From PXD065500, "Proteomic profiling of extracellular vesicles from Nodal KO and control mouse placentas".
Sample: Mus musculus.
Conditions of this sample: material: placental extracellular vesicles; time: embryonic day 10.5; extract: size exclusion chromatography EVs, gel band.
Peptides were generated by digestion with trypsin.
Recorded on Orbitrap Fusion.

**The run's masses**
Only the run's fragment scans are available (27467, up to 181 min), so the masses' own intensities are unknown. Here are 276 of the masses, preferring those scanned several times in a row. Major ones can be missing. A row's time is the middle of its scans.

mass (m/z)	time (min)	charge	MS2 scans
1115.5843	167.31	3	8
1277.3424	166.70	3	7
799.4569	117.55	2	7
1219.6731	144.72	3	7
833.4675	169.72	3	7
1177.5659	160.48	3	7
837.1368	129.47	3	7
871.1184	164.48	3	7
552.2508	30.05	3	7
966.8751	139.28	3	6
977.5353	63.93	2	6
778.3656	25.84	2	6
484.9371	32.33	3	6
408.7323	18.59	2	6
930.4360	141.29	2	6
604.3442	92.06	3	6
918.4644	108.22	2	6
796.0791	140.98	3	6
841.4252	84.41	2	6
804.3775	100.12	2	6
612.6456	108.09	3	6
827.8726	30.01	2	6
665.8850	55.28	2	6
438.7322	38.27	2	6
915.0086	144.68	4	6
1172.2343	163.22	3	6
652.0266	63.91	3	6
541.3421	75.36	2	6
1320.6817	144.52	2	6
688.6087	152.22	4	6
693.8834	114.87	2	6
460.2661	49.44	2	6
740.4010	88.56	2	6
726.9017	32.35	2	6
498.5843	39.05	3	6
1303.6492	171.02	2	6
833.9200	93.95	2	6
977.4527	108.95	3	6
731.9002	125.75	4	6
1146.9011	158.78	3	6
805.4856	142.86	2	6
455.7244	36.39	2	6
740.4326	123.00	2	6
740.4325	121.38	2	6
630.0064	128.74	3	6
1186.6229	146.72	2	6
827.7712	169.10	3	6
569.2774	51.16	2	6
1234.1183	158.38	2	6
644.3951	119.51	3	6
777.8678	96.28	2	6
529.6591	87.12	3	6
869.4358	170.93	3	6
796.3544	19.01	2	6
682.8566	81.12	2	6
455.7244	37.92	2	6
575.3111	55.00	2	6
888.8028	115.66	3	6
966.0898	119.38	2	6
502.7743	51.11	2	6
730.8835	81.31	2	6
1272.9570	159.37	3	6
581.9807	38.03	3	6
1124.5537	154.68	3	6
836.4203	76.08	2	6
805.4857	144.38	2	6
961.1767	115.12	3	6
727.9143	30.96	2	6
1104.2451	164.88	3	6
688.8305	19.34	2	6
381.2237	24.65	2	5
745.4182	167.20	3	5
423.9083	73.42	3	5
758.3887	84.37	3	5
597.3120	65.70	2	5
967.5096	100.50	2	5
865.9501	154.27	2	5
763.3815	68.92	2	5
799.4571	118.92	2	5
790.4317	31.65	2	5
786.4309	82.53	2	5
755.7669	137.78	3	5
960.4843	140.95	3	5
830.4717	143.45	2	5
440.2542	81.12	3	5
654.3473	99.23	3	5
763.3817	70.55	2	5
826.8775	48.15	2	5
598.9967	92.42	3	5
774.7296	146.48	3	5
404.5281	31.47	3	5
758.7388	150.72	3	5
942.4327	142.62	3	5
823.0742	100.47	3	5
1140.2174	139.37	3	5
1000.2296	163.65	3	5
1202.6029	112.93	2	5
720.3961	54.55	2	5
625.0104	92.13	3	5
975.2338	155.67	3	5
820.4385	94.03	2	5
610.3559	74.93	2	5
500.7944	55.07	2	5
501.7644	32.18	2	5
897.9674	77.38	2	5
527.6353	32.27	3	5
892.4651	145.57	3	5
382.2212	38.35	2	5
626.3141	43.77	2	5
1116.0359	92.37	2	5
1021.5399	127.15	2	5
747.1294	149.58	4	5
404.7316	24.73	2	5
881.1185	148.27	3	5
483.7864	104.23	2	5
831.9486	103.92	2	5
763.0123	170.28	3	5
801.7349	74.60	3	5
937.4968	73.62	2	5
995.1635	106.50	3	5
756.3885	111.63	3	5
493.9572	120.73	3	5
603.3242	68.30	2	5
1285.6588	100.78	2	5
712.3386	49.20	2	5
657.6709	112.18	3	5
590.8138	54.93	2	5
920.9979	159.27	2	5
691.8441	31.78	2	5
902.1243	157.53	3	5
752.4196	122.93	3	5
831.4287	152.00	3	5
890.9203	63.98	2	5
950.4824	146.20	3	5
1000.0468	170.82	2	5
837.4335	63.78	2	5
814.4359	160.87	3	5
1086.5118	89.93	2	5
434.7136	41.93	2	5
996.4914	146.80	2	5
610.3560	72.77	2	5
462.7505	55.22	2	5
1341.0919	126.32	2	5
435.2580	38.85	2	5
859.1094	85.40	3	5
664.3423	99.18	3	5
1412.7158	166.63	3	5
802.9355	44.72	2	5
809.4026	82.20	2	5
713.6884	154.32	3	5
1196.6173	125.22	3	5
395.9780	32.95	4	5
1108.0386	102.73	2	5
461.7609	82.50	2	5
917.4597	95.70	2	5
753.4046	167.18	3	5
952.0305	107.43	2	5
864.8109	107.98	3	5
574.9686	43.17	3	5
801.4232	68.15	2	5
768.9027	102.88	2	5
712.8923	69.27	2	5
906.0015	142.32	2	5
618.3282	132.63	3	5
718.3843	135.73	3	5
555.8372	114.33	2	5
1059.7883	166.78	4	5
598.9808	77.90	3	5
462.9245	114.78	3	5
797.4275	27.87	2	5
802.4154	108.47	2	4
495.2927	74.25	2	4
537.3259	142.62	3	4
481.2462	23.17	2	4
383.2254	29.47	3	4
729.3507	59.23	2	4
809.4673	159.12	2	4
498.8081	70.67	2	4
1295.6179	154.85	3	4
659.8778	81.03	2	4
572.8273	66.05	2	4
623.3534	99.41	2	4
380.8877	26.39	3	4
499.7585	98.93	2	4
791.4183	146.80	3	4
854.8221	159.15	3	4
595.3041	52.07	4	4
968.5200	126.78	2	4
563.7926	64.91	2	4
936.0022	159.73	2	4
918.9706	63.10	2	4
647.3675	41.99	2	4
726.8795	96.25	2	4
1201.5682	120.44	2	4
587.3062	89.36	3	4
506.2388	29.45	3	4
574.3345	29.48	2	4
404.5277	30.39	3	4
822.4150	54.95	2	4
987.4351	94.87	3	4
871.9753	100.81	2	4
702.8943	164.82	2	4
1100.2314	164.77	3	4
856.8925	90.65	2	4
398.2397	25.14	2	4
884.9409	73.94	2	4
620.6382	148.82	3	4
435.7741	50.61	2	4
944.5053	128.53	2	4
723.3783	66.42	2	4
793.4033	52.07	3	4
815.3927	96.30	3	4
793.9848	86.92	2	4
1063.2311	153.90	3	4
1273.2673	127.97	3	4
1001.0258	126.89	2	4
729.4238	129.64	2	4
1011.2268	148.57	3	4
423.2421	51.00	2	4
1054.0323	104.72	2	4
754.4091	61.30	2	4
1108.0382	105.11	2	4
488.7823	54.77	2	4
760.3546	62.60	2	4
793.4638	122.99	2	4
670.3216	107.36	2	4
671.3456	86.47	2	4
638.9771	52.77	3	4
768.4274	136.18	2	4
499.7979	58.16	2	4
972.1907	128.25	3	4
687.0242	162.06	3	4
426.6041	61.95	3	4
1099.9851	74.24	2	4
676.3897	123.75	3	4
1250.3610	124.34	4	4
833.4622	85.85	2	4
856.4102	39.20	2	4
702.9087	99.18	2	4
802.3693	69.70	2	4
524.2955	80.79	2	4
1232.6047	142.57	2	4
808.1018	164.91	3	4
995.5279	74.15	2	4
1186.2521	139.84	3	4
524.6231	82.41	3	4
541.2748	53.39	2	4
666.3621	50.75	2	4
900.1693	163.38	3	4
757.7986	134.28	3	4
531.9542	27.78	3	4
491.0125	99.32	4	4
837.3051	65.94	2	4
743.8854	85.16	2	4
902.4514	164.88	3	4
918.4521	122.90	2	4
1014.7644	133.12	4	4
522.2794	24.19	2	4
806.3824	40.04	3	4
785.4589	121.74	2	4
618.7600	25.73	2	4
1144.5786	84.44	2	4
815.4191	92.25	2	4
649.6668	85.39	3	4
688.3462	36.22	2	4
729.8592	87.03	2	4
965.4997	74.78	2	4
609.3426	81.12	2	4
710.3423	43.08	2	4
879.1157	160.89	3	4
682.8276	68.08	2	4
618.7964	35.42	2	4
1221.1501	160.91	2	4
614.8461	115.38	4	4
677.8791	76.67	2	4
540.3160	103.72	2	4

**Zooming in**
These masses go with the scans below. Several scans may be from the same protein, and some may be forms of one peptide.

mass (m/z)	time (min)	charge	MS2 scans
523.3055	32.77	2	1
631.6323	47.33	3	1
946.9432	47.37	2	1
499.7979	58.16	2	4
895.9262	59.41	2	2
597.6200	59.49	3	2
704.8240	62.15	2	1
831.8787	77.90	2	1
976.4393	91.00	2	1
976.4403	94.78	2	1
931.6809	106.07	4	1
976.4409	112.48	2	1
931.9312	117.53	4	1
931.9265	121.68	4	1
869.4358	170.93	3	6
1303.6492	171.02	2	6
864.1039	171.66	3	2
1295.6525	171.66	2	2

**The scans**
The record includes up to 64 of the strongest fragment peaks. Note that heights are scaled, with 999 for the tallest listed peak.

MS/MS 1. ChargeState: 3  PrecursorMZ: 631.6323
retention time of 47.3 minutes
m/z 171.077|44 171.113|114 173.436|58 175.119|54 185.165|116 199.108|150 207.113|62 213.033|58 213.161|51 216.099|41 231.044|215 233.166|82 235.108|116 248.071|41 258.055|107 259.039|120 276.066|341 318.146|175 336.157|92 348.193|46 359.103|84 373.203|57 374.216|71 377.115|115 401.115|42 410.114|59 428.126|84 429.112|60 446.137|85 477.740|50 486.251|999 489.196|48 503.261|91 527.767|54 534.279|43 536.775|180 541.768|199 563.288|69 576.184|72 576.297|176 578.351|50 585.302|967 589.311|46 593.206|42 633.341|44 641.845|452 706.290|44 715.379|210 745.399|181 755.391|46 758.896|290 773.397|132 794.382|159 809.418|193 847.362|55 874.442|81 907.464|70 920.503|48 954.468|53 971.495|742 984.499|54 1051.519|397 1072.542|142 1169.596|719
Ions assigned: 175.119 y1 +R, 374.216 y3 +QA, 503.261 y4 +E, 745.399 y6 +NK, 373.203 y6 2+, 874.442 y7 +E, 971.495 y8 +P, 486.251 y8 2+, 1072.542 y9 +T, 536.775 y9 2+, 1169.596 y10 +P, 585.302 y10 2+, 641.845 y11 2+ +L, 715.379 y12 2+ +F, 758.896 y13 2+ +S, 809.418 y14 2+ +T, 276.066 b2 +C[+58.0055]N, 377.115 b3 +T, 954.468 y8-NH3, 477.740 y8-NH3 2+, 527.767 y9-H2O 2+, 576.297 y10-H2O 2+, 258.055 b2-H2O, 259.039 b2-NH3, 359.103 b3-H2O, 446.137 b4-H2O, 593.206 b5-H2O, 706.290 b6-H2O, 248.071 a2, 171.113 PT-CO internal, 199.108 PT internal, 207.113 SF-CO internal, 216.099 NT internal, 235.108 SF internal, 318.146 TSF-H2O internal, 336.157 TSF internal, 348.193 SFL internal
Best hit: C[+58.0055]NTSFLPTPENKEQAR
Reliability: probable
Source protein: Prolactin-2C2 (Prl2c2, P04095) (or a close relative)

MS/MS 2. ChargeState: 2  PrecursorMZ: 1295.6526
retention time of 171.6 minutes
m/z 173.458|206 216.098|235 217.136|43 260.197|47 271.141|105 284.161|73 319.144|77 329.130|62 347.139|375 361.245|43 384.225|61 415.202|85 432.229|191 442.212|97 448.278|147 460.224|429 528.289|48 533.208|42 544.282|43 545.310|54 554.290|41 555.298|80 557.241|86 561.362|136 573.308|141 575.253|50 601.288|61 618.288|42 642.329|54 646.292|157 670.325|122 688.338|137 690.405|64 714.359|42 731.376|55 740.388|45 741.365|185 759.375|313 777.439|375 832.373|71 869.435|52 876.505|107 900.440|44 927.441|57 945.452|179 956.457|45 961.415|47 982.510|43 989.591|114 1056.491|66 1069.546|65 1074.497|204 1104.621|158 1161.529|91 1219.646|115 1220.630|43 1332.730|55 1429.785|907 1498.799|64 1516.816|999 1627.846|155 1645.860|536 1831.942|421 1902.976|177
Ions assigned: 260.197 y2 +IK, 361.245 y3 +T, 448.278 y4 +S, 561.362 y5 +L, 690.405 y6 +E, 777.439 y7 +S, 876.505 y8 +V, 989.591 y9 +L, 1104.621 y10 +D, 1219.646 y11 +D, 1332.730 y12 +L, 1429.785 y13 +P, 1516.816 y14 +S, 1645.860 y15 +E, 1831.942 y16 +W, 1902.976 y17 +A, 216.098 b3 +SGA, 347.139 b4 +M, 460.224 b5 +I, 573.308 b6 +L, 688.338 b7 +D, 759.375 b8 +A, 945.452 b9 +W, 1074.497 b10 +E, 1161.529 b11 +S, 1498.799 y14-H2O, 1627.846 y15-H2O, 329.130 b4-H2O, 442.212 b5-H2O, 555.298 b6-H2O, 670.325 b7-H2O, 741.365 b8-H2O, 927.441 b9-H2O, 1056.491 b10-H2O, 319.144 a4, 432.229 a5, 545.310 a6, 731.376 a8, 554.290 PLDDL internal, 1220.630 y11 M+1
Best hit: SGAMILDAWESPLDDLVSELSTIK
Reliability: secure
Source protein: Prolactin-2C2 (Prl2c2, P04095) (or a close relative)

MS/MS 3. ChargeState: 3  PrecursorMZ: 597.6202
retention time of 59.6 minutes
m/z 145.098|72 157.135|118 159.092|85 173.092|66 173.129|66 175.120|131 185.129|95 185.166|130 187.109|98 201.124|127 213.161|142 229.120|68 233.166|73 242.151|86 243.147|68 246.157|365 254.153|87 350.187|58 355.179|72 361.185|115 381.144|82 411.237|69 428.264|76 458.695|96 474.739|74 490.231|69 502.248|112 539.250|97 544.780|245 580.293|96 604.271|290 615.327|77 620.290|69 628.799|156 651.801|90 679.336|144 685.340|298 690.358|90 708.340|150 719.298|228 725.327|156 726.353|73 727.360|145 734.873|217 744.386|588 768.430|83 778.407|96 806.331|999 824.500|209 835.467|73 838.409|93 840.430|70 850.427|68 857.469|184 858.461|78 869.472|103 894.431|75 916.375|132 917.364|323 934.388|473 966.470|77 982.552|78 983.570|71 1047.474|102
Ions assigned: 175.120 y1 +R, 246.157 y2 +A, 361.185 y3 +D, 490.231 y4 +E, 604.271 y5 +N, 719.298 y6 +D, 806.331 y7 +S, 934.388 y8 +Q, 1047.474 y9 +L, 243.147 b2 +KN, 411.237 b4 +PA, 744.386 b6 +WF, 857.469 b7 +L, 916.375 y8-H2O, 917.364 y8-NH3, 458.695 y8-H2O 2+, 580.293 b5-NH3, 727.360 b6-NH3, 242.151 LQ internal, 355.179 PAW internal, 502.248 PAWF internal, 615.327 PAWFL internal, 159.092 imm(W), 858.461 b7 M+1
Best hit: KNPAWFLQSDNEDAR
Reliability: secure
Source protein: Prolactin-2C2 (Prl2c2, P04095) (or a close relative)

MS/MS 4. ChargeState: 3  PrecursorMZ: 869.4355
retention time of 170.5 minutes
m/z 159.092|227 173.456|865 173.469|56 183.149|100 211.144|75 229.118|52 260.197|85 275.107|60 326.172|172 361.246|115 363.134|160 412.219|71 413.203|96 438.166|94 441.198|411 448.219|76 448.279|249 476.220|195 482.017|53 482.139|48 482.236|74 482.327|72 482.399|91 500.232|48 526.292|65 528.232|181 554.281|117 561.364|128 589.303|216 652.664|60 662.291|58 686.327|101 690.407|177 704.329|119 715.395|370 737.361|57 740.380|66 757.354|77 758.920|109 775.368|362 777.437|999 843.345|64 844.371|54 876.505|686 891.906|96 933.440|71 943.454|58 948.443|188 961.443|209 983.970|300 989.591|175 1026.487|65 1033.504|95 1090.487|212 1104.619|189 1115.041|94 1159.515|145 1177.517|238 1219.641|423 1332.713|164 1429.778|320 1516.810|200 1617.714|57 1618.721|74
Against scan 2, the neutral mass is about 15.99 Da heavier. Shared peaks include that scan's y7, y8, y9, y10, y11, y12, y13 and y14. Shifted by that mass: scan 2's b4 to 363.134, b5 to 476.220, b6 to 589.303, b7 to 704.329, b8 to 775.368.
Ions assigned: 260.197 y2 +IK, 361.246 y3 +T, 448.279 y4 +S, 561.364 y5 +L, 690.407 y6 +E, 777.437 y7 +S, 876.505 y8 +V, 989.591 y9 +L, 1104.619 y10 +D, 1219.641 y11 +D, 1332.713 y12 +L, 1429.778 y13 +P, 715.395 y13 2+, 1516.810 y14 +S, 758.920 y14 2+, 363.134 b4, 476.220 b5 +I, 589.303 b6 +L, 704.329 b7 +D, 775.368 b8 +A, 961.443 b9 +W, 1090.487 b10 +E, 1177.517 b11 +S, 1617.714 b15, 412.219 b5-CH4SO, 686.327 b7-H2O, 757.354 b8-H2O, 1026.487 b10-CH4SO, 1159.515 b11-H2O, 448.219 a5, 933.440 a9, 183.149 PL-CO internal, 211.144 PL internal, 229.118 LD internal, 326.172 PLD internal, 413.203 SPLD internal, 441.198 PLDD internal, 554.281 PLDDL internal, 159.092 imm(W), 1618.721 b15 M+1
Best hit: SGAM[+15.9949]ILDAWESPLDDLVSELSTIK
Reliability: secure
Source protein: Prolactin-2C2 (Prl2c2, P04095) (or a close relative)

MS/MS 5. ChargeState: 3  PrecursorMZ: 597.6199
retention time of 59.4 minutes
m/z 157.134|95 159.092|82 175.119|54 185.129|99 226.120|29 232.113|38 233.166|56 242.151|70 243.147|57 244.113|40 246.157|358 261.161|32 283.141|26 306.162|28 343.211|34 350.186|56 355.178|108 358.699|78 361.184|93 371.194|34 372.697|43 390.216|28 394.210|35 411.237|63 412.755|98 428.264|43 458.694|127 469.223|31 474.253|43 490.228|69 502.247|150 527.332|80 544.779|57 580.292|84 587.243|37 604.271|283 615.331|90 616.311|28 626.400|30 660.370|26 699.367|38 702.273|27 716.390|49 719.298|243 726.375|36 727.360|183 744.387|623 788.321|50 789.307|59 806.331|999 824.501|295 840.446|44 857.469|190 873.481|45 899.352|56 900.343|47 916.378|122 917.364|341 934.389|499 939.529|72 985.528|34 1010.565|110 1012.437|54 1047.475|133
Same precursor as scan 3 and at about the same time. Recurring here: scan 3's y2, y3, y4, y5, y6, y7, y8 and y9.
Ions assigned: 175.119 y1 +R, 246.157 y2 +A, 361.184 y3 +D, 490.228 y4 +E, 604.271 y5 +N, 719.298 y6 +D, 806.331 y7 +S, 934.389 y8 +Q, 1047.475 y9 +L, 243.147 b2 +KN, 411.237 b4 +PA, 744.387 b6 +WF, 372.697 b6 2+, 857.469 b7 +L, 985.528 b8 +Q, 587.243 y5-NH3, 702.273 y6-NH3, 788.321 y7-H2O, 789.307 y7-NH3, 916.378 y8-H2O, 917.364 y8-NH3, 458.694 y8-H2O 2+, 226.120 b2-NH3, 394.210 b4-NH3, 580.292 b5-NH3, 726.375 b6-H2O, 727.360 b6-NH3, 840.446 b7-NH3, 716.390 a6, 233.166 FL-CO internal, 242.151 LQ internal, 261.161 FL internal, 283.141 NPA internal, 355.178 PAW internal, 469.223 NPAW internal, 502.247 PAWF internal, 615.331 PAWFL internal, 159.092 imm(W)
Best hit: KNPAWFLQSDNEDAR
Reliability: secure
Source protein: Prolactin-2C2 (Prl2c2, P04095) (or a close relative)
Apparently also in the isolation window: ALADPTVALPAR (2+, m/z 597.85): 185.129 b2, 343.211 y3, 371.194 b4, 527.332 y5, 626.400 y6, 824.501 y8, 939.529 y9, 1010.565 y10

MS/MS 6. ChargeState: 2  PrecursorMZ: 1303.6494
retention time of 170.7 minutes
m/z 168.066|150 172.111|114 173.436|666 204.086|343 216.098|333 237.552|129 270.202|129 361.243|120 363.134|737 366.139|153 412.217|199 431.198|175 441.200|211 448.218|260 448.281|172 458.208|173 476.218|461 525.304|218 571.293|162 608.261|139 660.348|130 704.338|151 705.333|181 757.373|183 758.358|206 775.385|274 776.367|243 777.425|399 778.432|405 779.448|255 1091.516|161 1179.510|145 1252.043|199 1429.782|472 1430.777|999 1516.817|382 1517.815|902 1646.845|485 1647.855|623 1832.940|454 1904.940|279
Same neutral mass as scan 4, in a different charge state and at about the same time. The peaks in common include that scan's b5, b7, b8, y3, y4, y7, y13 and y14.
Ions assigned: 361.243 y3 +TIK, 448.281 y4 +S, 777.425 y7 +SEL, 1429.782 y13, 1516.817 y14 +S, 216.098 b3 +SGA, 363.134 b4 +M[+15.9949], 476.218 b5 +I, 704.338 b7 +LD, 775.385 b8 +A, 412.217 b5-CH4SO, 458.208 b5-H2O, 525.304 b6-CH4SO, 571.293 b6-H2O, 757.373 b8-H2O, 448.218 a5, 441.200 PLDD internal, 778.432 y7 M+1, 779.448 y7 M+2
Best hit: SGAM[+15.9949]ILDAWESPLDDLVSELSTIK
Reliability: probable
Source protein: Prolactin-2C2 (Prl2c2, P04095) (or a close relative)

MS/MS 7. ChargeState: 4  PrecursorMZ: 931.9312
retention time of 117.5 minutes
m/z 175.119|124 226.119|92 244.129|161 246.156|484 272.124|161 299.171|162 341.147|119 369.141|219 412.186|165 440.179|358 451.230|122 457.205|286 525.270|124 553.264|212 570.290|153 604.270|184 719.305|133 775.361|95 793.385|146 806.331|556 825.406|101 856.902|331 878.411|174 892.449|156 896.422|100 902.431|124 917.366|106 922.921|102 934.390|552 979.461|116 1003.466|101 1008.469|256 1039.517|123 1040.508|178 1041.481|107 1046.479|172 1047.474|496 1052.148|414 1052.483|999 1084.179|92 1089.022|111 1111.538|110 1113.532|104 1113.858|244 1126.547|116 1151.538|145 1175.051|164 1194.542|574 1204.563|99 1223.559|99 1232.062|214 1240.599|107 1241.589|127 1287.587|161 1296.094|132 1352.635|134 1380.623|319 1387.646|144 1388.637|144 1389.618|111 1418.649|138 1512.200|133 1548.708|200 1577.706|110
Ions assigned: 175.119 y1 +R, 246.156 y2 +A, 604.270 y5 +NED, 719.305 y6 +D, 806.331 y7 +S, 934.390 y8 +Q, 1047.474 y9 +L, 1194.542 y10 +F, 1380.623 y11 +W, 1548.708 y13 +PA, 1089.022 y18 2+, 1175.051 y20 2+ +GD, 1232.062 y21 2+ +N, 1296.094 y22 2+ +Q, 1352.635 y23 2+ +L, 979.461 y25 3+ +TM, 1512.200 y26 2+ +S, 1008.469 y26 3+, 1577.706 y27 2+ +M, 1052.148 y27 3+, 1113.532 y29 3+ +AL, 1151.538 y30 3+ +N, 272.124 b3 +N[+0.9840]GV, 457.205 b5 +NA, 570.290 b6 +L, 917.366 y8-NH3, 1223.559 y21-NH3 2+, 1287.587 y22-NH3 2+, 369.141 b4-NH3, 440.179 b5-NH3, 553.264 b6-NH3, 244.129 a3, 299.171 NAL internal, 1052.483 y27 3+ M+1, 1113.858 y29 3+ M+1
Best hit: N[+0.9840]GVNALMSTMLQNGDEEKKNPAWFLQSDNEDAR at M+1
Reliability: favoured
Other possibilities: NGVN[+0.9840]ALMSTMLQNGDEEKKNPAWFLQSDNEDAR at M+1, outside chance
Source protein: Prolactin-2C2 (Prl2c2, P04095) (or a close relative)

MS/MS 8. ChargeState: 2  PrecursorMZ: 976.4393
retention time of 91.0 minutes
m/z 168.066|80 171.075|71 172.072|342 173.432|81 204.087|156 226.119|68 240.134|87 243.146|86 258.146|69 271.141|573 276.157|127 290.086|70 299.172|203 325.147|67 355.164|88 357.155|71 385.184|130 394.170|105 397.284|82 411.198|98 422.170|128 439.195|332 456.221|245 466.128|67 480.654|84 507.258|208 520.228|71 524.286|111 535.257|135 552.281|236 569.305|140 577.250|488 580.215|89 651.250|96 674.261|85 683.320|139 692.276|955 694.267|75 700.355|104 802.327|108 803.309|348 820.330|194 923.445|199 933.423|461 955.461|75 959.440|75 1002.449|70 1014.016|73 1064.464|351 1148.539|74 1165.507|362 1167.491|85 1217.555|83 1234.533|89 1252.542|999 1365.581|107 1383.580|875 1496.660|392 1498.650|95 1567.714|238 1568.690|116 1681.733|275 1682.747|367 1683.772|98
Ions assigned: 276.157 y2 +EK, 520.228 y4 +DE, 577.250 y5 +G, 692.276 y6 +N[+0.9840], 820.330 y7 +Q, 933.423 y8 +L, 1064.464 y9 +M, 1165.507 y10 +T, 1252.542 y11 +S, 1383.580 y12 +M, 1496.660 y13 +L, 1567.714 y14 +A, 1681.733 y15 +N, 172.072 b2 +NG, 271.141 b3 +V, 385.184 b4 +N, 456.221 b5 +A, 569.305 b6 +L, 700.355 b7 +M, 258.146 y2-H2O, 674.261 y6-H2O, 802.327 y7-H2O, 803.309 y7-NH3, 1234.533 y11-H2O, 1365.581 y12-H2O, 439.195 b5-NH3, 552.281 b6-NH3, 683.320 b7-NH3, 1002.449 b10-NH3, 243.146 a3, 299.172 NAL internal, 1682.747 y15 M+1, 1683.772 y15 M+2
Best hit: NGVNALMSTMLQN[+0.9840]GDEEK
Reliability: secure
Source protein: Prolactin-2C2 (Prl2c2, P04095) (or a close relative)

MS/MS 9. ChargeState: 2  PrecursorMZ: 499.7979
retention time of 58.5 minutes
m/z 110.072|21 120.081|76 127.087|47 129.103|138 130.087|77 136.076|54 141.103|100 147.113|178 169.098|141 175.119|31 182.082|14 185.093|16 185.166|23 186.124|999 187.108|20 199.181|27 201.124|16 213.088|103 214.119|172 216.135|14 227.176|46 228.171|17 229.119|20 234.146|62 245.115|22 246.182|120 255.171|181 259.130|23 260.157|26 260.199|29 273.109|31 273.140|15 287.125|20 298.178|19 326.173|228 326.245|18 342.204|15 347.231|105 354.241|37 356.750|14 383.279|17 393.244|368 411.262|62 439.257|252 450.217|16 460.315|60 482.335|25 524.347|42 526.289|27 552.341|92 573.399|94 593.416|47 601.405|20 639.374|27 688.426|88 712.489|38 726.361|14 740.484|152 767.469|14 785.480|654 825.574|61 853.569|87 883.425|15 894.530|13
Ions assigned: 147.113 y1 +K, 234.146 y2 +S, 347.231 y3 +I, 460.315 y4 +I, 573.399 y5 +I, 688.426 y6 +D, 785.480 y7 +P, 393.244 y7 2+, 214.119 b2 +NV, 129.103 y1-H2O, 130.087 y1-NH3, 216.135 y2-H2O, 767.469 y7-H2O, 186.124 a2, 185.093 PD-CO internal, 199.181 II-CO internal, 201.124 IS internal, 213.088 PD internal, 227.176 II internal, 229.119 DI internal, 326.173 PDI internal, 342.204 DII internal, 439.257 PDII internal, 552.341 PDIII internal, 639.374 PDIIIS internal
Best hit: NVPDIIISK
Reliability: secure
Source protein: Prolactin-2C2 (Prl2c2, P04095) (or a close relative)

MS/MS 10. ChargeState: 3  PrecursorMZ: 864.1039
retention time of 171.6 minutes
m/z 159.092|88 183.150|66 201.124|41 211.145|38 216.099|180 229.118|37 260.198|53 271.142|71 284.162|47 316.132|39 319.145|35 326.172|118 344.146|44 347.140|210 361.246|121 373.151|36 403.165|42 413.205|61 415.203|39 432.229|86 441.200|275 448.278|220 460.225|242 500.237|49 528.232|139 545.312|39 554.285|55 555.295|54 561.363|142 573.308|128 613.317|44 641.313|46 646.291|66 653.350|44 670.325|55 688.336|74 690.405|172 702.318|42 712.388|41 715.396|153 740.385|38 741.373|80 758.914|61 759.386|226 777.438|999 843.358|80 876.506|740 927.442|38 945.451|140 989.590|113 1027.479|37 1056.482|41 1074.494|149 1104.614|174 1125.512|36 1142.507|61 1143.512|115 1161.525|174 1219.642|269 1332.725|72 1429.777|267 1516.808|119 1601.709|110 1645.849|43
Same neutral mass as scan 2, at another charge and at about the same time. Shared peaks include that scan's y8, y9, y10, y11, y12, y13, y14 and y15.
Ions assigned: 260.198 y2 +IK, 361.246 y3 +T, 448.278 y4 +S, 561.363 y5 +L, 690.405 y6 +E, 777.438 y7 +S, 876.506 y8 +V, 989.590 y9 +L, 1104.614 y10 +D, 1219.642 y11 +D, 1332.725 y12 +L, 1429.777 y13 +P, 715.396 y13 2+, 1516.808 y14 +S, 758.914 y14 2+, 1645.849 y15 +E, 216.099 b3 +SGA, 347.140 b4 +M, 460.225 b5 +I, 573.308 b6 +L, 688.336 b7 +D, 945.451 b9 +AW, 1074.494 b10 +E, 1161.525 b11 +S, 1601.709 b15, 555.295 b6-H2O, 670.325 b7-H2O, 927.442 b9-H2O, 1056.482 b10-H2O, 1143.512 b11-H2O, 319.145 a4, 432.229 a5, 545.312 a6, 183.150 PL-CO internal, 201.124 LS internal, 211.145 PL internal, 229.118 LD internal, 316.132 WE internal, 326.172 PLD internal, 344.146 LDD internal, 373.151 DAW internal, 403.165 WES internal, 413.205 SPLD internal, 441.200 PLDD internal, 554.285 PLDDL internal, 653.350 PLDDLV internal, 159.092 imm(W)
Best hit: SGAMILDAWESPLDDLVSELSTIK
Reliability: secure
Source protein: Prolactin-2C2 (Prl2c2, P04095) (or a close relative)

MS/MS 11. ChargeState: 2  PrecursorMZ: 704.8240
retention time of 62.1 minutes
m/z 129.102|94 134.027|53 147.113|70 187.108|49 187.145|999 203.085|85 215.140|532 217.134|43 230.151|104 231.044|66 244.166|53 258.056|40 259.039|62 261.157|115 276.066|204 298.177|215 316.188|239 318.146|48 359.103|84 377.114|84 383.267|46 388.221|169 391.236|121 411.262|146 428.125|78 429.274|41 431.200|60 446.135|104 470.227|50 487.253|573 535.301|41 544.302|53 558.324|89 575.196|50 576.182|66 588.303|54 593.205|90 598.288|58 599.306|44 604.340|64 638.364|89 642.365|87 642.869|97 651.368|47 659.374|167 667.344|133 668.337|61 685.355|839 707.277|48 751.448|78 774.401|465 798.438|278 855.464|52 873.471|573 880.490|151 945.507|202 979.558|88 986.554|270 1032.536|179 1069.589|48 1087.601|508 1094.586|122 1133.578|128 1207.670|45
Relative to scan 1, the neutral mass is about 484.24 Da lighter. Shared peaks include that scan's b2 and b3. Shifted by that mass: that scan's y6 to 261.157 (y2 here), y8 to 487.253 (y4 here), y9 to 588.303 (y5 here), y10 to 685.355 (y6 here).
Ions assigned: 147.113 y1 +K, 261.157 y2 +N, 487.253 y4 +PE, 588.303 y5 +T, 685.355 y6 +P, 798.438 y7 +L, 945.507 y8 +F, 1032.536 y9 +S, 276.066 b2 +C[+58.0055]N, 377.114 b3 +T, 129.102 y1-H2O, 470.227 y4-NH3, 667.344 y6-H2O, 258.056 b2-H2O, 259.039 b2-NH3, 359.103 b3-H2O, 446.135 b4-H2O, 593.205 b5-H2O, 707.277 b6-NH3, 134.027 a1, 668.337 y6-H2O M+1
Best hit: C[+58.0055]NTSFLPTPENK
Reliability: probable
Source protein: Prolactin-2C2 (Prl2c2, P04095) (or a close relative)

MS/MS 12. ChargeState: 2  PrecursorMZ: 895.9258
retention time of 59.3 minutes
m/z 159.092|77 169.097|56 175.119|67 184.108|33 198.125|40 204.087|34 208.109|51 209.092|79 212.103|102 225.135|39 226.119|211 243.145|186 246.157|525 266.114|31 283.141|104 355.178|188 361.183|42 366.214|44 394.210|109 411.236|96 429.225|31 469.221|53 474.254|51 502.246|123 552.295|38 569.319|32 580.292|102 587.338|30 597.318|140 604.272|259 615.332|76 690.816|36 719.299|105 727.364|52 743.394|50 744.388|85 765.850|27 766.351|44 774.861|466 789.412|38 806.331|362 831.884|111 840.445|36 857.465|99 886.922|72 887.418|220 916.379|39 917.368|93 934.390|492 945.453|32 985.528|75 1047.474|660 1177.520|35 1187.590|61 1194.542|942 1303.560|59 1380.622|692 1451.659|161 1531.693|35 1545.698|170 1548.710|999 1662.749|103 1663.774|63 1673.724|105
Same neutral mass as scan 5, at another charge and at about the same time. The peaks in common include that scan's y1, y2, y3, y5, y6, y7, y8 and y9.
Ions assigned: 175.119 y1 +R, 246.157 y2 +A, 361.183 y3 +D, 604.272 y5 +NE, 719.299 y6 +D, 806.331 y7 +S, 934.390 y8 +Q, 1047.474 y9 +L, 1194.542 y10 +F, 1380.622 y11 +W, 690.816 y11 2+, 1451.659 y12 +A, 1548.710 y13 +P, 774.861 y13 2+, 1662.749 y14 +N, 831.884 y14 2+, 243.145 b2 +KN, 411.236 b4 +PA, 597.318 b5 +W, 744.388 b6 +F, 857.465 b7 +L, 985.528 b8 +Q, 1187.590 b10 +SD, 1545.698 b13 +NED, 916.379 y8-H2O, 917.368 y8-NH3, 1177.520 y10-NH3, 1531.693 y13-NH3, 765.850 y13-H2O 2+, 766.351 y13-NH3 2+, 225.135 b2-H2O, 226.119 b2-NH3, 394.210 b4-NH3, 580.292 b5-NH3, 727.364 b6-NH3, 840.445 b7-NH3, 569.319 a5, 886.922 parent-H2O 2+, 887.418 parent-NH3 2+, 169.097 PA internal, 184.108 NP-CO internal, 212.103 NP internal, 283.141 NPA internal, 355.178 PAW internal, 469.221 NPAW internal, 502.246 PAWF internal, 615.332 PAWFL internal, 743.394 PAWFLQ internal, 159.092 imm(W), 1663.774 y14 M+1
Best hit: KNPAWFLQSDNEDAR
Reliability: secure
Source protein: Prolactin-2C2 (Prl2c2, P04095) (or a close relative)

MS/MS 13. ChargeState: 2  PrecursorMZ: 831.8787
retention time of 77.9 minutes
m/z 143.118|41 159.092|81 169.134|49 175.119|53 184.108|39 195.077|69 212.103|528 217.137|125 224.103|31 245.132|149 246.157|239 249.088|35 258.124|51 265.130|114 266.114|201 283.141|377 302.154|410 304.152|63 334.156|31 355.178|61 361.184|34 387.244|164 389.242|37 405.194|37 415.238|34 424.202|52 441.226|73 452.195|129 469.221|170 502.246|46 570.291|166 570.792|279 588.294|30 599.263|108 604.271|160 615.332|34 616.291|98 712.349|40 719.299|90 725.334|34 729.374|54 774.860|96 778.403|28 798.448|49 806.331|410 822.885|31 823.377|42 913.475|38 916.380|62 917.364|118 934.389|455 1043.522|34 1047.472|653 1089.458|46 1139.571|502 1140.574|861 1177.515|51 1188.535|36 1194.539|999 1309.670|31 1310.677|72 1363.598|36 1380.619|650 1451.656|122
Relative to scan 12, this peptide measures about 128.09 Da lighter. Shared peaks include that scan's y6, y7, y8, y9, y10, y11, y12 and y13 2+. Shifted by that mass: scan 12's b4 to 283.141 (b3 here), b5 to 469.221 (b4 here), b6 to 616.291 (b5 here), b7 to 729.374 (b6 here).
Ions assigned: 175.119 y1 +R, 246.157 y2 +A, 361.184 y3 +D, 604.271 y5 +NE, 719.299 y6 +D, 806.331 y7 +S, 934.389 y8 +Q, 1047.472 y9 +L, 1194.539 y10 +F, 1380.619 y11 +W, 1451.656 y12 +A, 774.860 y13 2+ +P, 212.103 b2 +NP, 283.141 b3 +A, 469.221 b4 +W, 616.291 b5 +F, 729.374 b6 +L, 916.380 y8-H2O, 917.364 y8-NH3, 1177.515 y10-NH3, 1363.598 y11-NH3, 195.077 b2-NH3, 265.130 b3-H2O, 266.114 b3-NH3, 452.195 b4-NH3, 599.263 b5-NH3, 712.349 b6-NH3, 184.108 a2, 441.226 a4, 588.294 a5, 258.124 AW internal, 334.156 WF internal, 355.178 PAW internal, 405.194 AWF internal, 502.246 PAWF internal, 615.332 PAWFL internal, 159.092 imm(W)
Best hit: NPAWFLQSDNEDAR
Reliability: secure
Source protein: Prolactin-2C2 (Prl2c2, P04095) (or a close relative)

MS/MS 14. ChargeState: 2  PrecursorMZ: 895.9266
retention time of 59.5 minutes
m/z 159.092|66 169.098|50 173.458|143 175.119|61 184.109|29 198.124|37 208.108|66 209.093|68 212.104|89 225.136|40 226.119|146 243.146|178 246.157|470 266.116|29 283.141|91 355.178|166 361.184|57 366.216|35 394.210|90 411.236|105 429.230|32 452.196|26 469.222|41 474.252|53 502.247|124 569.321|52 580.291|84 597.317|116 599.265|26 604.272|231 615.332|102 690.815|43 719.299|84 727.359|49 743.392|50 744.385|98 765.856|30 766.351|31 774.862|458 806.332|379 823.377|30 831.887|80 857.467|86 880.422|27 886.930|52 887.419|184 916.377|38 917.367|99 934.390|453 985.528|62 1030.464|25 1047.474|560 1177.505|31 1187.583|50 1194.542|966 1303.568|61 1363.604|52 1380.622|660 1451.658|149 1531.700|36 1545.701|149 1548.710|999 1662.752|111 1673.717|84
Same neutral mass as scan 3, at another charge and at about the same time. Recurring here: that scan's y1, y2, y3, y5, y6, y7, y8 and y9.
Ions assigned: 175.119 y1 +R, 246.157 y2 +A, 361.184 y3 +D, 604.272 y5 +NE, 719.299 y6 +D, 806.332 y7 +S, 934.390 y8 +Q, 1047.474 y9 +L, 1194.542 y10 +F, 1380.622 y11 +W, 690.815 y11 2+, 1451.658 y12 +A, 1548.710 y13 +P, 774.862 y13 2+, 1662.752 y14 +N, 831.887 y14 2+, 243.146 b2 +KN, 411.236 b4 +PA, 597.317 b5 +W, 744.385 b6 +F, 857.467 b7 +L, 985.528 b8 +Q, 1187.583 b10 +SD, 1545.701 b13 +NED, 916.377 y8-H2O, 917.367 y8-NH3, 1177.505 y10-NH3, 1363.604 y11-NH3, 765.856 y13-H2O 2+, 766.351 y13-NH3 2+, 225.136 b2-H2O, 226.119 b2-NH3, 394.210 b4-NH3, 580.291 b5-NH3, 727.359 b6-NH3, 569.321 a5, 886.930 parent-H2O 2+, 887.419 parent-NH3 2+, 169.098 PA internal, 184.109 NP-CO internal, 212.104 NP internal, 283.141 NPA internal, 355.178 PAW internal, 469.222 NPAW internal, 502.247 PAWF internal, 615.332 PAWFL internal, 743.392 PAWFLQ internal, 159.092 imm(W)
Best hit: KNPAWFLQSDNEDAR
Reliability: secure
Source protein: Prolactin-2C2 (Prl2c2, P04095) (or a close relative)

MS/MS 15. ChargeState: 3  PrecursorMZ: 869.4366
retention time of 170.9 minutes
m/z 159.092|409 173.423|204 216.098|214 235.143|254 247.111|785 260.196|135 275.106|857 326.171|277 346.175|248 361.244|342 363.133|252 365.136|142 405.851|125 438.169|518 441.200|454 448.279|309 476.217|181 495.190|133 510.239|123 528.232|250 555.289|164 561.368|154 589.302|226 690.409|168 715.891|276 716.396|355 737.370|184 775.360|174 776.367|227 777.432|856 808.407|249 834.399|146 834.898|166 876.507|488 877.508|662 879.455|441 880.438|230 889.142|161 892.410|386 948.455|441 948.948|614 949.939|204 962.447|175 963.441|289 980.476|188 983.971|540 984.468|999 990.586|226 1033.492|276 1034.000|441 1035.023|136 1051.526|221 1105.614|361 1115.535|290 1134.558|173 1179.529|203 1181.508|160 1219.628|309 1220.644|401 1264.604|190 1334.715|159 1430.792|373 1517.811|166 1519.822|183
Same precursor as scan 4 and at about the same time. Recurring here: scan 4's y2, y3, y4, y5, y6, y7, y8 and y11.
Ions assigned: 260.196 y2 +IK, 361.244 y3 +T, 448.279 y4 +S, 561.368 y5 +L, 690.409 y6 +E, 777.432 y7 +S, 876.507 y8 +V, 1219.628 y11 +DDL, 216.098 b3 +SGA, 363.133 b4 +M[+15.9949], 476.217 b5 +I, 589.302 b6 +L, 775.360 b8 +DA, 326.171 PLD internal, 441.200 PLDD internal, 159.092 imm(W), 1220.644 y11 M+1
Best hit: SGAM[+15.9949]ILDAWESPLDDLVSELSTIK
Reliability: secure
Source protein: Prolactin-2C2 (Prl2c2, P04095) (or a close relative)

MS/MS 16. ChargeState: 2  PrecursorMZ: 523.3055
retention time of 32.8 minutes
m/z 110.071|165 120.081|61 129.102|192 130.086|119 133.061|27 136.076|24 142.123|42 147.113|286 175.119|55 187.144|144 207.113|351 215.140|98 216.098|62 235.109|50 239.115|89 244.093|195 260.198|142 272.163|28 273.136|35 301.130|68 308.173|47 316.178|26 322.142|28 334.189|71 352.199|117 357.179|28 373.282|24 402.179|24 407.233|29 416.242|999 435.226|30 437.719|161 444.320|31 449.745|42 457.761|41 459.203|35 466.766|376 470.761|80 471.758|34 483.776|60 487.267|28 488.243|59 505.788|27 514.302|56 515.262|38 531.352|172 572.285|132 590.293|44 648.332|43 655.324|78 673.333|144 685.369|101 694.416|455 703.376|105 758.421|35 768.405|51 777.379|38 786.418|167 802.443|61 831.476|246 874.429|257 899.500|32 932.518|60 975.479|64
Ions assigned: 147.113 y1 +K, 260.198 y2 +L, 373.282 y3 +L, 444.320 y4 +A, 531.352 y5 +S, 694.416 y6 +Y, 831.476 y7 +H, 416.242 y7 2+, 932.518 y8 +T, 466.766 y8 2+, 215.140 b2 +LT, 352.199 b3 +H, 515.262 b4 +Y, 673.333 b6 +SA, 786.418 b7 +L, 899.500 b8 +L, 129.102 y1-H2O, 130.086 y1-NH3, 407.233 y7-H2O 2+, 457.761 y8-H2O 2+, 334.189 b3-H2O, 655.324 b6-H2O, 768.405 b7-H2O, 187.144 a2, 487.267 a4, 758.421 a7, 514.302 parent-H2O 2+, 239.115 TH internal, 272.163 SAL internal, 273.136 HY-CO internal, 301.130 HY internal, 322.142 YSA internal, 402.179 THY internal, 435.226 YSAL internal, 459.203 HYSA internal, 110.071 imm(H), 136.076 imm(Y)
Best hit: LTHYSALLK
Reliability: secure
Source protein: Prolactin-2C2 (Prl2c2, P04095)
Apparently also in the isolation window: SFDQLTPEESKER (3+, m/z 522.59): 175.119 y1, 235.109 b2, 648.332 y5, 777.379 y6, 874.429 y7, 975.479 y8

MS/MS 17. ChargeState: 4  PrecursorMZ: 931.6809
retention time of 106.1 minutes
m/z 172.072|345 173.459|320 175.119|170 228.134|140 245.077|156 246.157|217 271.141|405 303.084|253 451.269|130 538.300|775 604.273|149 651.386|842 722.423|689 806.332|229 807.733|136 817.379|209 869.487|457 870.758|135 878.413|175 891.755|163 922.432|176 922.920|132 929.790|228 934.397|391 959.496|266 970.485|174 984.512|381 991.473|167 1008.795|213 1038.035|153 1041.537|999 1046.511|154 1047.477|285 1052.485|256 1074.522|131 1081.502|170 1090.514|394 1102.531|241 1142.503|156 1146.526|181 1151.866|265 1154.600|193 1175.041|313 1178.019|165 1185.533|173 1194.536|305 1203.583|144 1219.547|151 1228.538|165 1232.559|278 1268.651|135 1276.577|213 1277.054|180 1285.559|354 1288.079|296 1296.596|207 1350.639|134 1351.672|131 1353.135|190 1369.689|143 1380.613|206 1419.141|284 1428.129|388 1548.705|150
Relative to scan 3, the neutral mass is about 1932.86 Da heavier. The peaks in common include scan 3's y1, y2, y5, y7, y8 and y9.
Ions assigned: 175.119 y1 +R, 246.157 y2 +A, 604.273 y5 +NED, 806.332 y7 +SD, 934.397 y8 +Q, 1047.477 y9 +L, 1194.536 y10 +F, 1380.613 y11 +W, 1548.705 y13 +PA, 1146.526 y19 2+, 1175.041 y20 2+ +G, 1232.559 y21 2+ +N[+0.9840], 1296.596 y22 2+ +Q, 1353.135 y23 2+ +L, 1008.795 y26 3+ +STM, 1052.485 y27 3+ +M, 1151.866 y30 3+ +NAL, 172.072 b2 +NG, 271.141 b3 +V, 1288.079 y22-NH3 2+
Best hit: NGVNALMSTMLQN[+0.9840]GDEEKKNPAWFLQSDNEDAR
Reliability: probable
Source protein: Prolactin-2C2 (Prl2c2, P04095) (or a close relative)

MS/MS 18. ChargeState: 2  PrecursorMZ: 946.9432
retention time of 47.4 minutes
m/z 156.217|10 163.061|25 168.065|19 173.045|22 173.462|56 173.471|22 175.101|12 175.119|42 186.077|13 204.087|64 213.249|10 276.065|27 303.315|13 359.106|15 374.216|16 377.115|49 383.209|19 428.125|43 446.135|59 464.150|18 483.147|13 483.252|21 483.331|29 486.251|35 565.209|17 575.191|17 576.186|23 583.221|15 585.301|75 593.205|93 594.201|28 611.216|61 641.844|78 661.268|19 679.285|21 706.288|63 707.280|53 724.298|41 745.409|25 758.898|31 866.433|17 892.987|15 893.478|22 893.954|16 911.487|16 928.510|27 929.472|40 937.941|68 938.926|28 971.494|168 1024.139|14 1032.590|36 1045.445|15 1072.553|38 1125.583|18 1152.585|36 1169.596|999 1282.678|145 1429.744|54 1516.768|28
The same neutral mass as scan 1, in a different charge state and at about the same time. Recurring here: that scan's y6, y8, y8 2+, y9, y10, y10 2+, y11 2+ and y13 2+.
Ions assigned: 175.119 y1 +R, 374.216 y3 +QA, 745.409 y6 +NKE, 971.494 y8 +PE, 486.251 y8 2+, 1072.553 y9 +T, 1169.596 y10 +P, 585.301 y10 2+, 1282.678 y11 +L, 641.844 y11 2+, 1429.744 y12 +F, 1516.768 y13 +S, 758.898 y13 2+, 866.433 y15 2+ +NT, 276.065 b2 +C[+58.0055]N, 377.115 b3 +T, 464.150 b4 +S, 611.216 b5 +F, 724.298 b6 +L, 1152.585 y10-NH3, 359.106 b3-H2O, 446.135 b4-H2O, 593.205 b5-H2O, 706.288 b6-H2O, 707.280 b6-NH3, 583.221 a5, 937.941 parent-H2O 2+, 594.201 b5-H2O M+1
Best hit: C[+58.0055]NTSFLPTPENKEQAR
Reliability: probable
Source protein: Prolactin-2C2 (Prl2c2, P04095) (or a close relative)

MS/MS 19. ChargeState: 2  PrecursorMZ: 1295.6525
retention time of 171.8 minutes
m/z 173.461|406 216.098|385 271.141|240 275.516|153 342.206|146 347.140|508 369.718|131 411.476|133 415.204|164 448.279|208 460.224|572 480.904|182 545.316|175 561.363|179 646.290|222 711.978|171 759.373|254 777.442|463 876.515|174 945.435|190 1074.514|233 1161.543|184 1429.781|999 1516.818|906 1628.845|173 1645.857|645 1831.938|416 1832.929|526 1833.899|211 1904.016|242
Same precursor as scan 2 and at about the same time. The peaks in common include scan 2's y4, y5, y7, y8, y13, y14, y15 and y16.
Ions assigned: 448.279 y4, 561.363 y5 +L, 777.442 y7 +SE, 876.515 y8 +V, 1429.781 y13, 1516.818 y14 +S, 1645.857 y15 +E, 1831.938 y16 +W, 216.098 b3 +SGA, 347.140 b4 +M, 460.224 b5 +I, 759.373 b8 +LDA, 1628.845 y15-NH3, 342.206 ILD internal, 1832.929 y16 M+1
Best hit: SGAMILDAWESPLDDLVSELSTIK
Reliability: probable
Source protein: Prolactin-2C2 (Prl2c2, P04095) (or a close relative)

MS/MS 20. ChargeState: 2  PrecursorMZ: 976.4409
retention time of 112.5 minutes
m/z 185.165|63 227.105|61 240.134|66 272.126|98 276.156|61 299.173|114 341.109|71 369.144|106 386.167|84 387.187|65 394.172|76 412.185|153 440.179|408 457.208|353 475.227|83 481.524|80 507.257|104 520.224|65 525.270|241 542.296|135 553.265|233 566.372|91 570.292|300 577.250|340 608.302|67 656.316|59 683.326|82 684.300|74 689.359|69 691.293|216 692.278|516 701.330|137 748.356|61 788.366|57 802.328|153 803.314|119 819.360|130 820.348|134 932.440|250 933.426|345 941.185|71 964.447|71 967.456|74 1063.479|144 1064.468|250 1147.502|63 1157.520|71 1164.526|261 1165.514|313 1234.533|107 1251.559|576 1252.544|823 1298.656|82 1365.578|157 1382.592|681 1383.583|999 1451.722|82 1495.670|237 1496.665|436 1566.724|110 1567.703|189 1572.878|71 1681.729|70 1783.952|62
Same precursor as scan 8, but 21 min later. A modification may sit on another residue here, which would move the fragments between the two sites. The peaks in common include scan 8's y2, y4 and y5.
Ions assigned: 276.156 y2 +EK, 520.224 y4 +DE, 577.250 y5 +G, 691.293 y6 +N, 819.360 y7 +Q, 932.440 y8 +L, 1063.479 y9 +M, 1164.526 y10 +T, 1251.559 y11 +S, 1382.592 y12 +M, 1495.670 y13 +L, 1566.724 y14 +A, 272.126 b3 +N[+0.9840]GV, 386.167 b4 +N, 457.208 b5 +A, 570.292 b6 +L, 701.330 b7 +M, 788.366 b8 +S, 387.187 y3-H2O, 802.328 y7-NH3, 1147.502 y10-NH3, 1234.533 y11-NH3, 1365.578 y12-NH3, 369.144 b4-NH3, 440.179 b5-NH3, 553.265 b6-NH3, 683.326 b7-H2O, 684.300 b7-NH3, 542.296 a6, 299.173 NAL internal, 1165.514 y10 M+1, 1252.544 y11 M+1, 1383.583 y12 M+1, 1567.703 y14 M+1
Best hit: N[+0.9840]GVNALMSTMLQNGDEEK
Reliability: probable
Source protein: Prolactin-2C2 (Prl2c2, P04095) (or a close relative)

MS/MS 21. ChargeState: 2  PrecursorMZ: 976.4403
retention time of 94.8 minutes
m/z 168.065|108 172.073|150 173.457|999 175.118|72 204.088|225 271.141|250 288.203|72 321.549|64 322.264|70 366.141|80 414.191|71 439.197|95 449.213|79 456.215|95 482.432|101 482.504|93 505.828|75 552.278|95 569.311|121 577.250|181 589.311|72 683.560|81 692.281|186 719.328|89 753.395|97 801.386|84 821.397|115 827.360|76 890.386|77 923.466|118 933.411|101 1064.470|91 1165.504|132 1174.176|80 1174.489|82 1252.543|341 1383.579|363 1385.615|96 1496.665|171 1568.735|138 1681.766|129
Same precursor as scan 8, but 4 min later. The peaks in common include that scan's y6, y8, y9, y10, y11, y12, y13 and y15.
Ions assigned: 577.250 y5, 692.281 y6 +N[+0.9840], 933.411 y8 +LQ, 1064.470 y9 +M, 1165.504 y10 +T, 1252.543 y11 +S, 1383.579 y12 +M, 1496.665 y13 +L, 1681.766 y15 +NA, 172.073 b2 +NG, 271.141 b3 +V, 456.215 b5 +NA, 569.311 b6 +L, 439.197 b5-NH3, 552.278 b6-NH3
Best hit: NGVNALMSTMLQN[+0.9840]GDEEK
Reliability: secure
Source protein: Prolactin-2C2 (Prl2c2, P04095) (or a close relative)

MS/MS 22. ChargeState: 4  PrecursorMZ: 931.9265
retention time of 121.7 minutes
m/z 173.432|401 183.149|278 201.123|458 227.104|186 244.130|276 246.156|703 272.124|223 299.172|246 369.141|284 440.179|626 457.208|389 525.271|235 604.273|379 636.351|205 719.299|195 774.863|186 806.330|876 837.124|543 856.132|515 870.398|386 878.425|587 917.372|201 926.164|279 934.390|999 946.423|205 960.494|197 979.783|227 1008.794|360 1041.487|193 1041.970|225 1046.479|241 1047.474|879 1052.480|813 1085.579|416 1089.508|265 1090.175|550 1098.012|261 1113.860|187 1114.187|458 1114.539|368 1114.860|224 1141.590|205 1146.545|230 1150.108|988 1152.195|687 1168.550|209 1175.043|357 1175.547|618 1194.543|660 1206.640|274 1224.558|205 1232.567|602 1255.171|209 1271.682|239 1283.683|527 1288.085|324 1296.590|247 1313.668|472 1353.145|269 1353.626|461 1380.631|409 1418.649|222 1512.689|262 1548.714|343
Ions assigned: 246.156 y2 +AR, 604.273 y5 +NED, 719.299 y6 +D, 806.330 y7 +S, 934.390 y8 +Q, 1047.474 y9 +L, 1194.543 y10 +F, 1380.631 y11 +W, 1548.714 y13 +PA, 774.863 y13 2+, 1146.545 y19 2+, 1175.043 y20 2+ +G, 272.124 b3 +N[+0.9840]GV, 457.208 b5 +NA, 917.372 y8-NH3, 369.141 b4-NH3, 440.179 b5-NH3, 244.130 a3, 299.172 NAL internal, 1175.547 y20 2+ M+1
Best hit: N[+0.9840]GVNALMSTMLQNGDEEKKNPAWFLQSDNEDAR at M+1
Reliability: outside chance
Other possibilities: NGVNALMSTMLQN[+0.9840]GDEEKKNPAWFLQSDNEDAR at M+1, outside chance; NGVNALMSTMLQNGDEEKKN[+0.9840]PAWFLQSDNEDAR at M+1, outside chance
Source protein: Prolactin-2C2 (Prl2c2, P04095) (or a close relative)

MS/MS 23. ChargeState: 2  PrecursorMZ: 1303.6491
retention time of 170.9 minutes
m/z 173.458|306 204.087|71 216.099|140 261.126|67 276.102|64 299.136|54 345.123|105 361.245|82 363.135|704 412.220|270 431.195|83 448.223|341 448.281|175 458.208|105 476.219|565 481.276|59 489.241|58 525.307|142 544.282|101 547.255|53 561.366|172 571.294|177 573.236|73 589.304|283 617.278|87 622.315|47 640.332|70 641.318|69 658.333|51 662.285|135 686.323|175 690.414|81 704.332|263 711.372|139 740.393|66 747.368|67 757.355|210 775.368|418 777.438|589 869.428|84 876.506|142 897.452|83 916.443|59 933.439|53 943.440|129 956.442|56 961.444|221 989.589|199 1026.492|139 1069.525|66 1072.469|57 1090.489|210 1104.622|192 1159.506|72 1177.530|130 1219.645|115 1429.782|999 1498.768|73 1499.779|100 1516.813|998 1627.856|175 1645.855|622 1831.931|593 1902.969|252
The same precursor as scan 6 and at about the same time. The peaks in common include scan 6's b5, b7, b8, y3, y4, y7, y13 and y14.
Ions assigned: 361.245 y3 +TIK, 448.281 y4 +S, 561.366 y5 +L, 690.414 y6 +E, 777.438 y7 +S, 876.506 y8 +V, 989.589 y9 +L, 1104.622 y10 +D, 1219.645 y11 +D, 1429.782 y13 +PL, 1516.813 y14 +S, 1645.855 y15 +E, 1831.931 y16 +W, 1902.969 y17 +A, 216.099 b3 +SGA, 363.135 b4 +M[+15.9949], 476.219 b5 +I, 589.304 b6 +L, 704.332 b7 +D, 775.368 b8 +A, 961.444 b9 +W, 1090.489 b10 +E, 1177.530 b11 +S, 1499.779 y14-NH3, 1627.856 y15-H2O, 299.136 b4-CH4SO, 345.123 b4-H2O, 412.220 b5-CH4SO, 458.208 b5-H2O, 525.307 b6-CH4SO, 571.294 b6-H2O, 640.332 b7-CH4SO, 686.323 b7-H2O, 711.372 b8-CH4SO, 757.355 b8-H2O, 897.452 b9-CH4SO, 943.440 b9-H2O, 1026.492 b10-CH4SO, 1072.469 b10-H2O, 1159.506 b11-H2O, 448.223 a5, 747.368 a8, 261.126 M[+15.9949]I internal, 276.102 GAM[+15.9949] internal, 489.241 M[+15.9949]ILD internal
Best hit: SGAM[+15.9949]ILDAWESPLDDLVSELSTIK
Reliability: secure
Source protein: Prolactin-2C2 (Prl2c2, P04095) (or a close relative)

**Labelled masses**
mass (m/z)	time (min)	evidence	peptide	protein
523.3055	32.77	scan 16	LTHYSALLK	Prl2c2
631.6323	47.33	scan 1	C[+58.0055]NTSFLPTPENKEQAR	Prl2c2 (or a close relative)
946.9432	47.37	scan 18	C[+58.0055]NTSFLPTPENKEQAR	Prl2c2 (or a close relative)
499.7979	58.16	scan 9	NVPDIIISK	Prl2c2 (or a close relative)
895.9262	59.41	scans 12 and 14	KNPAWFLQSDNEDAR	Prl2c2 (or a close relative)
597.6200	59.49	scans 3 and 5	KNPAWFLQSDNEDAR	Prl2c2 (or a close relative)
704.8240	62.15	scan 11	C[+58.0055]NTSFLPTPENK	Prl2c2 (or a close relative)
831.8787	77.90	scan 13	NPAWFLQSDNEDAR	Prl2c2 (or a close relative)
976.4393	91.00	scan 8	NGVNALMSTMLQN[+0.9840]GDEEK	Prl2c2 (or a close relative)
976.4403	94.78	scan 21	NGVNALMSTMLQN[+0.9840]GDEEK	Prl2c2 (or a close relative)
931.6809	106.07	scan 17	NGVNALMSTMLQN[+0.9840]GDEEKKNPAWFLQSDNEDAR	Prl2c2 (or a close relative)
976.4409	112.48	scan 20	N[+0.9840]GVNALMSTMLQNGDEEK	Prl2c2 (or a close relative)
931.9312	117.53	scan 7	N[+0.9840]GVNALMSTMLQNGDEEKKNPAWFLQSDNEDAR at M+1 (uncertain)	Prl2c2 (or a close relative)
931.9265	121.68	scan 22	N[+0.9840]GVNALMSTMLQNGDEEKKNPAWFLQSDNEDAR at M+1 (uncertain)	Prl2c2 (or a close relative)
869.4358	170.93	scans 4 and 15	SGAM[+15.9949]ILDAWESPLDDLVSELSTIK	Prl2c2 (or a close relative)
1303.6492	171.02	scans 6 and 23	SGAM[+15.9949]ILDAWESPLDDLVSELSTIK	Prl2c2 (or a close relative)
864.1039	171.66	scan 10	SGAMILDAWESPLDDLVSELSTIK	Prl2c2 (or a close relative)
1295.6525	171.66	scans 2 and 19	SGAMILDAWESPLDDLVSELSTIK	Prl2c2 (or a close relative)

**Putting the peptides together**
- Scans 1, 2, 3, 4, 5, 6, 7, 8, 9, 10, 11, 12, 13, 14, 15, 16, 17, 18, 19, 20, 21, 22 and 23: 9 peptides of Prolactin-2C2 (Prl2c2, P04095). These scans cover residues 87-144 and 157-189 of its 224 residues. 8 of the peptides could also come from a close relative.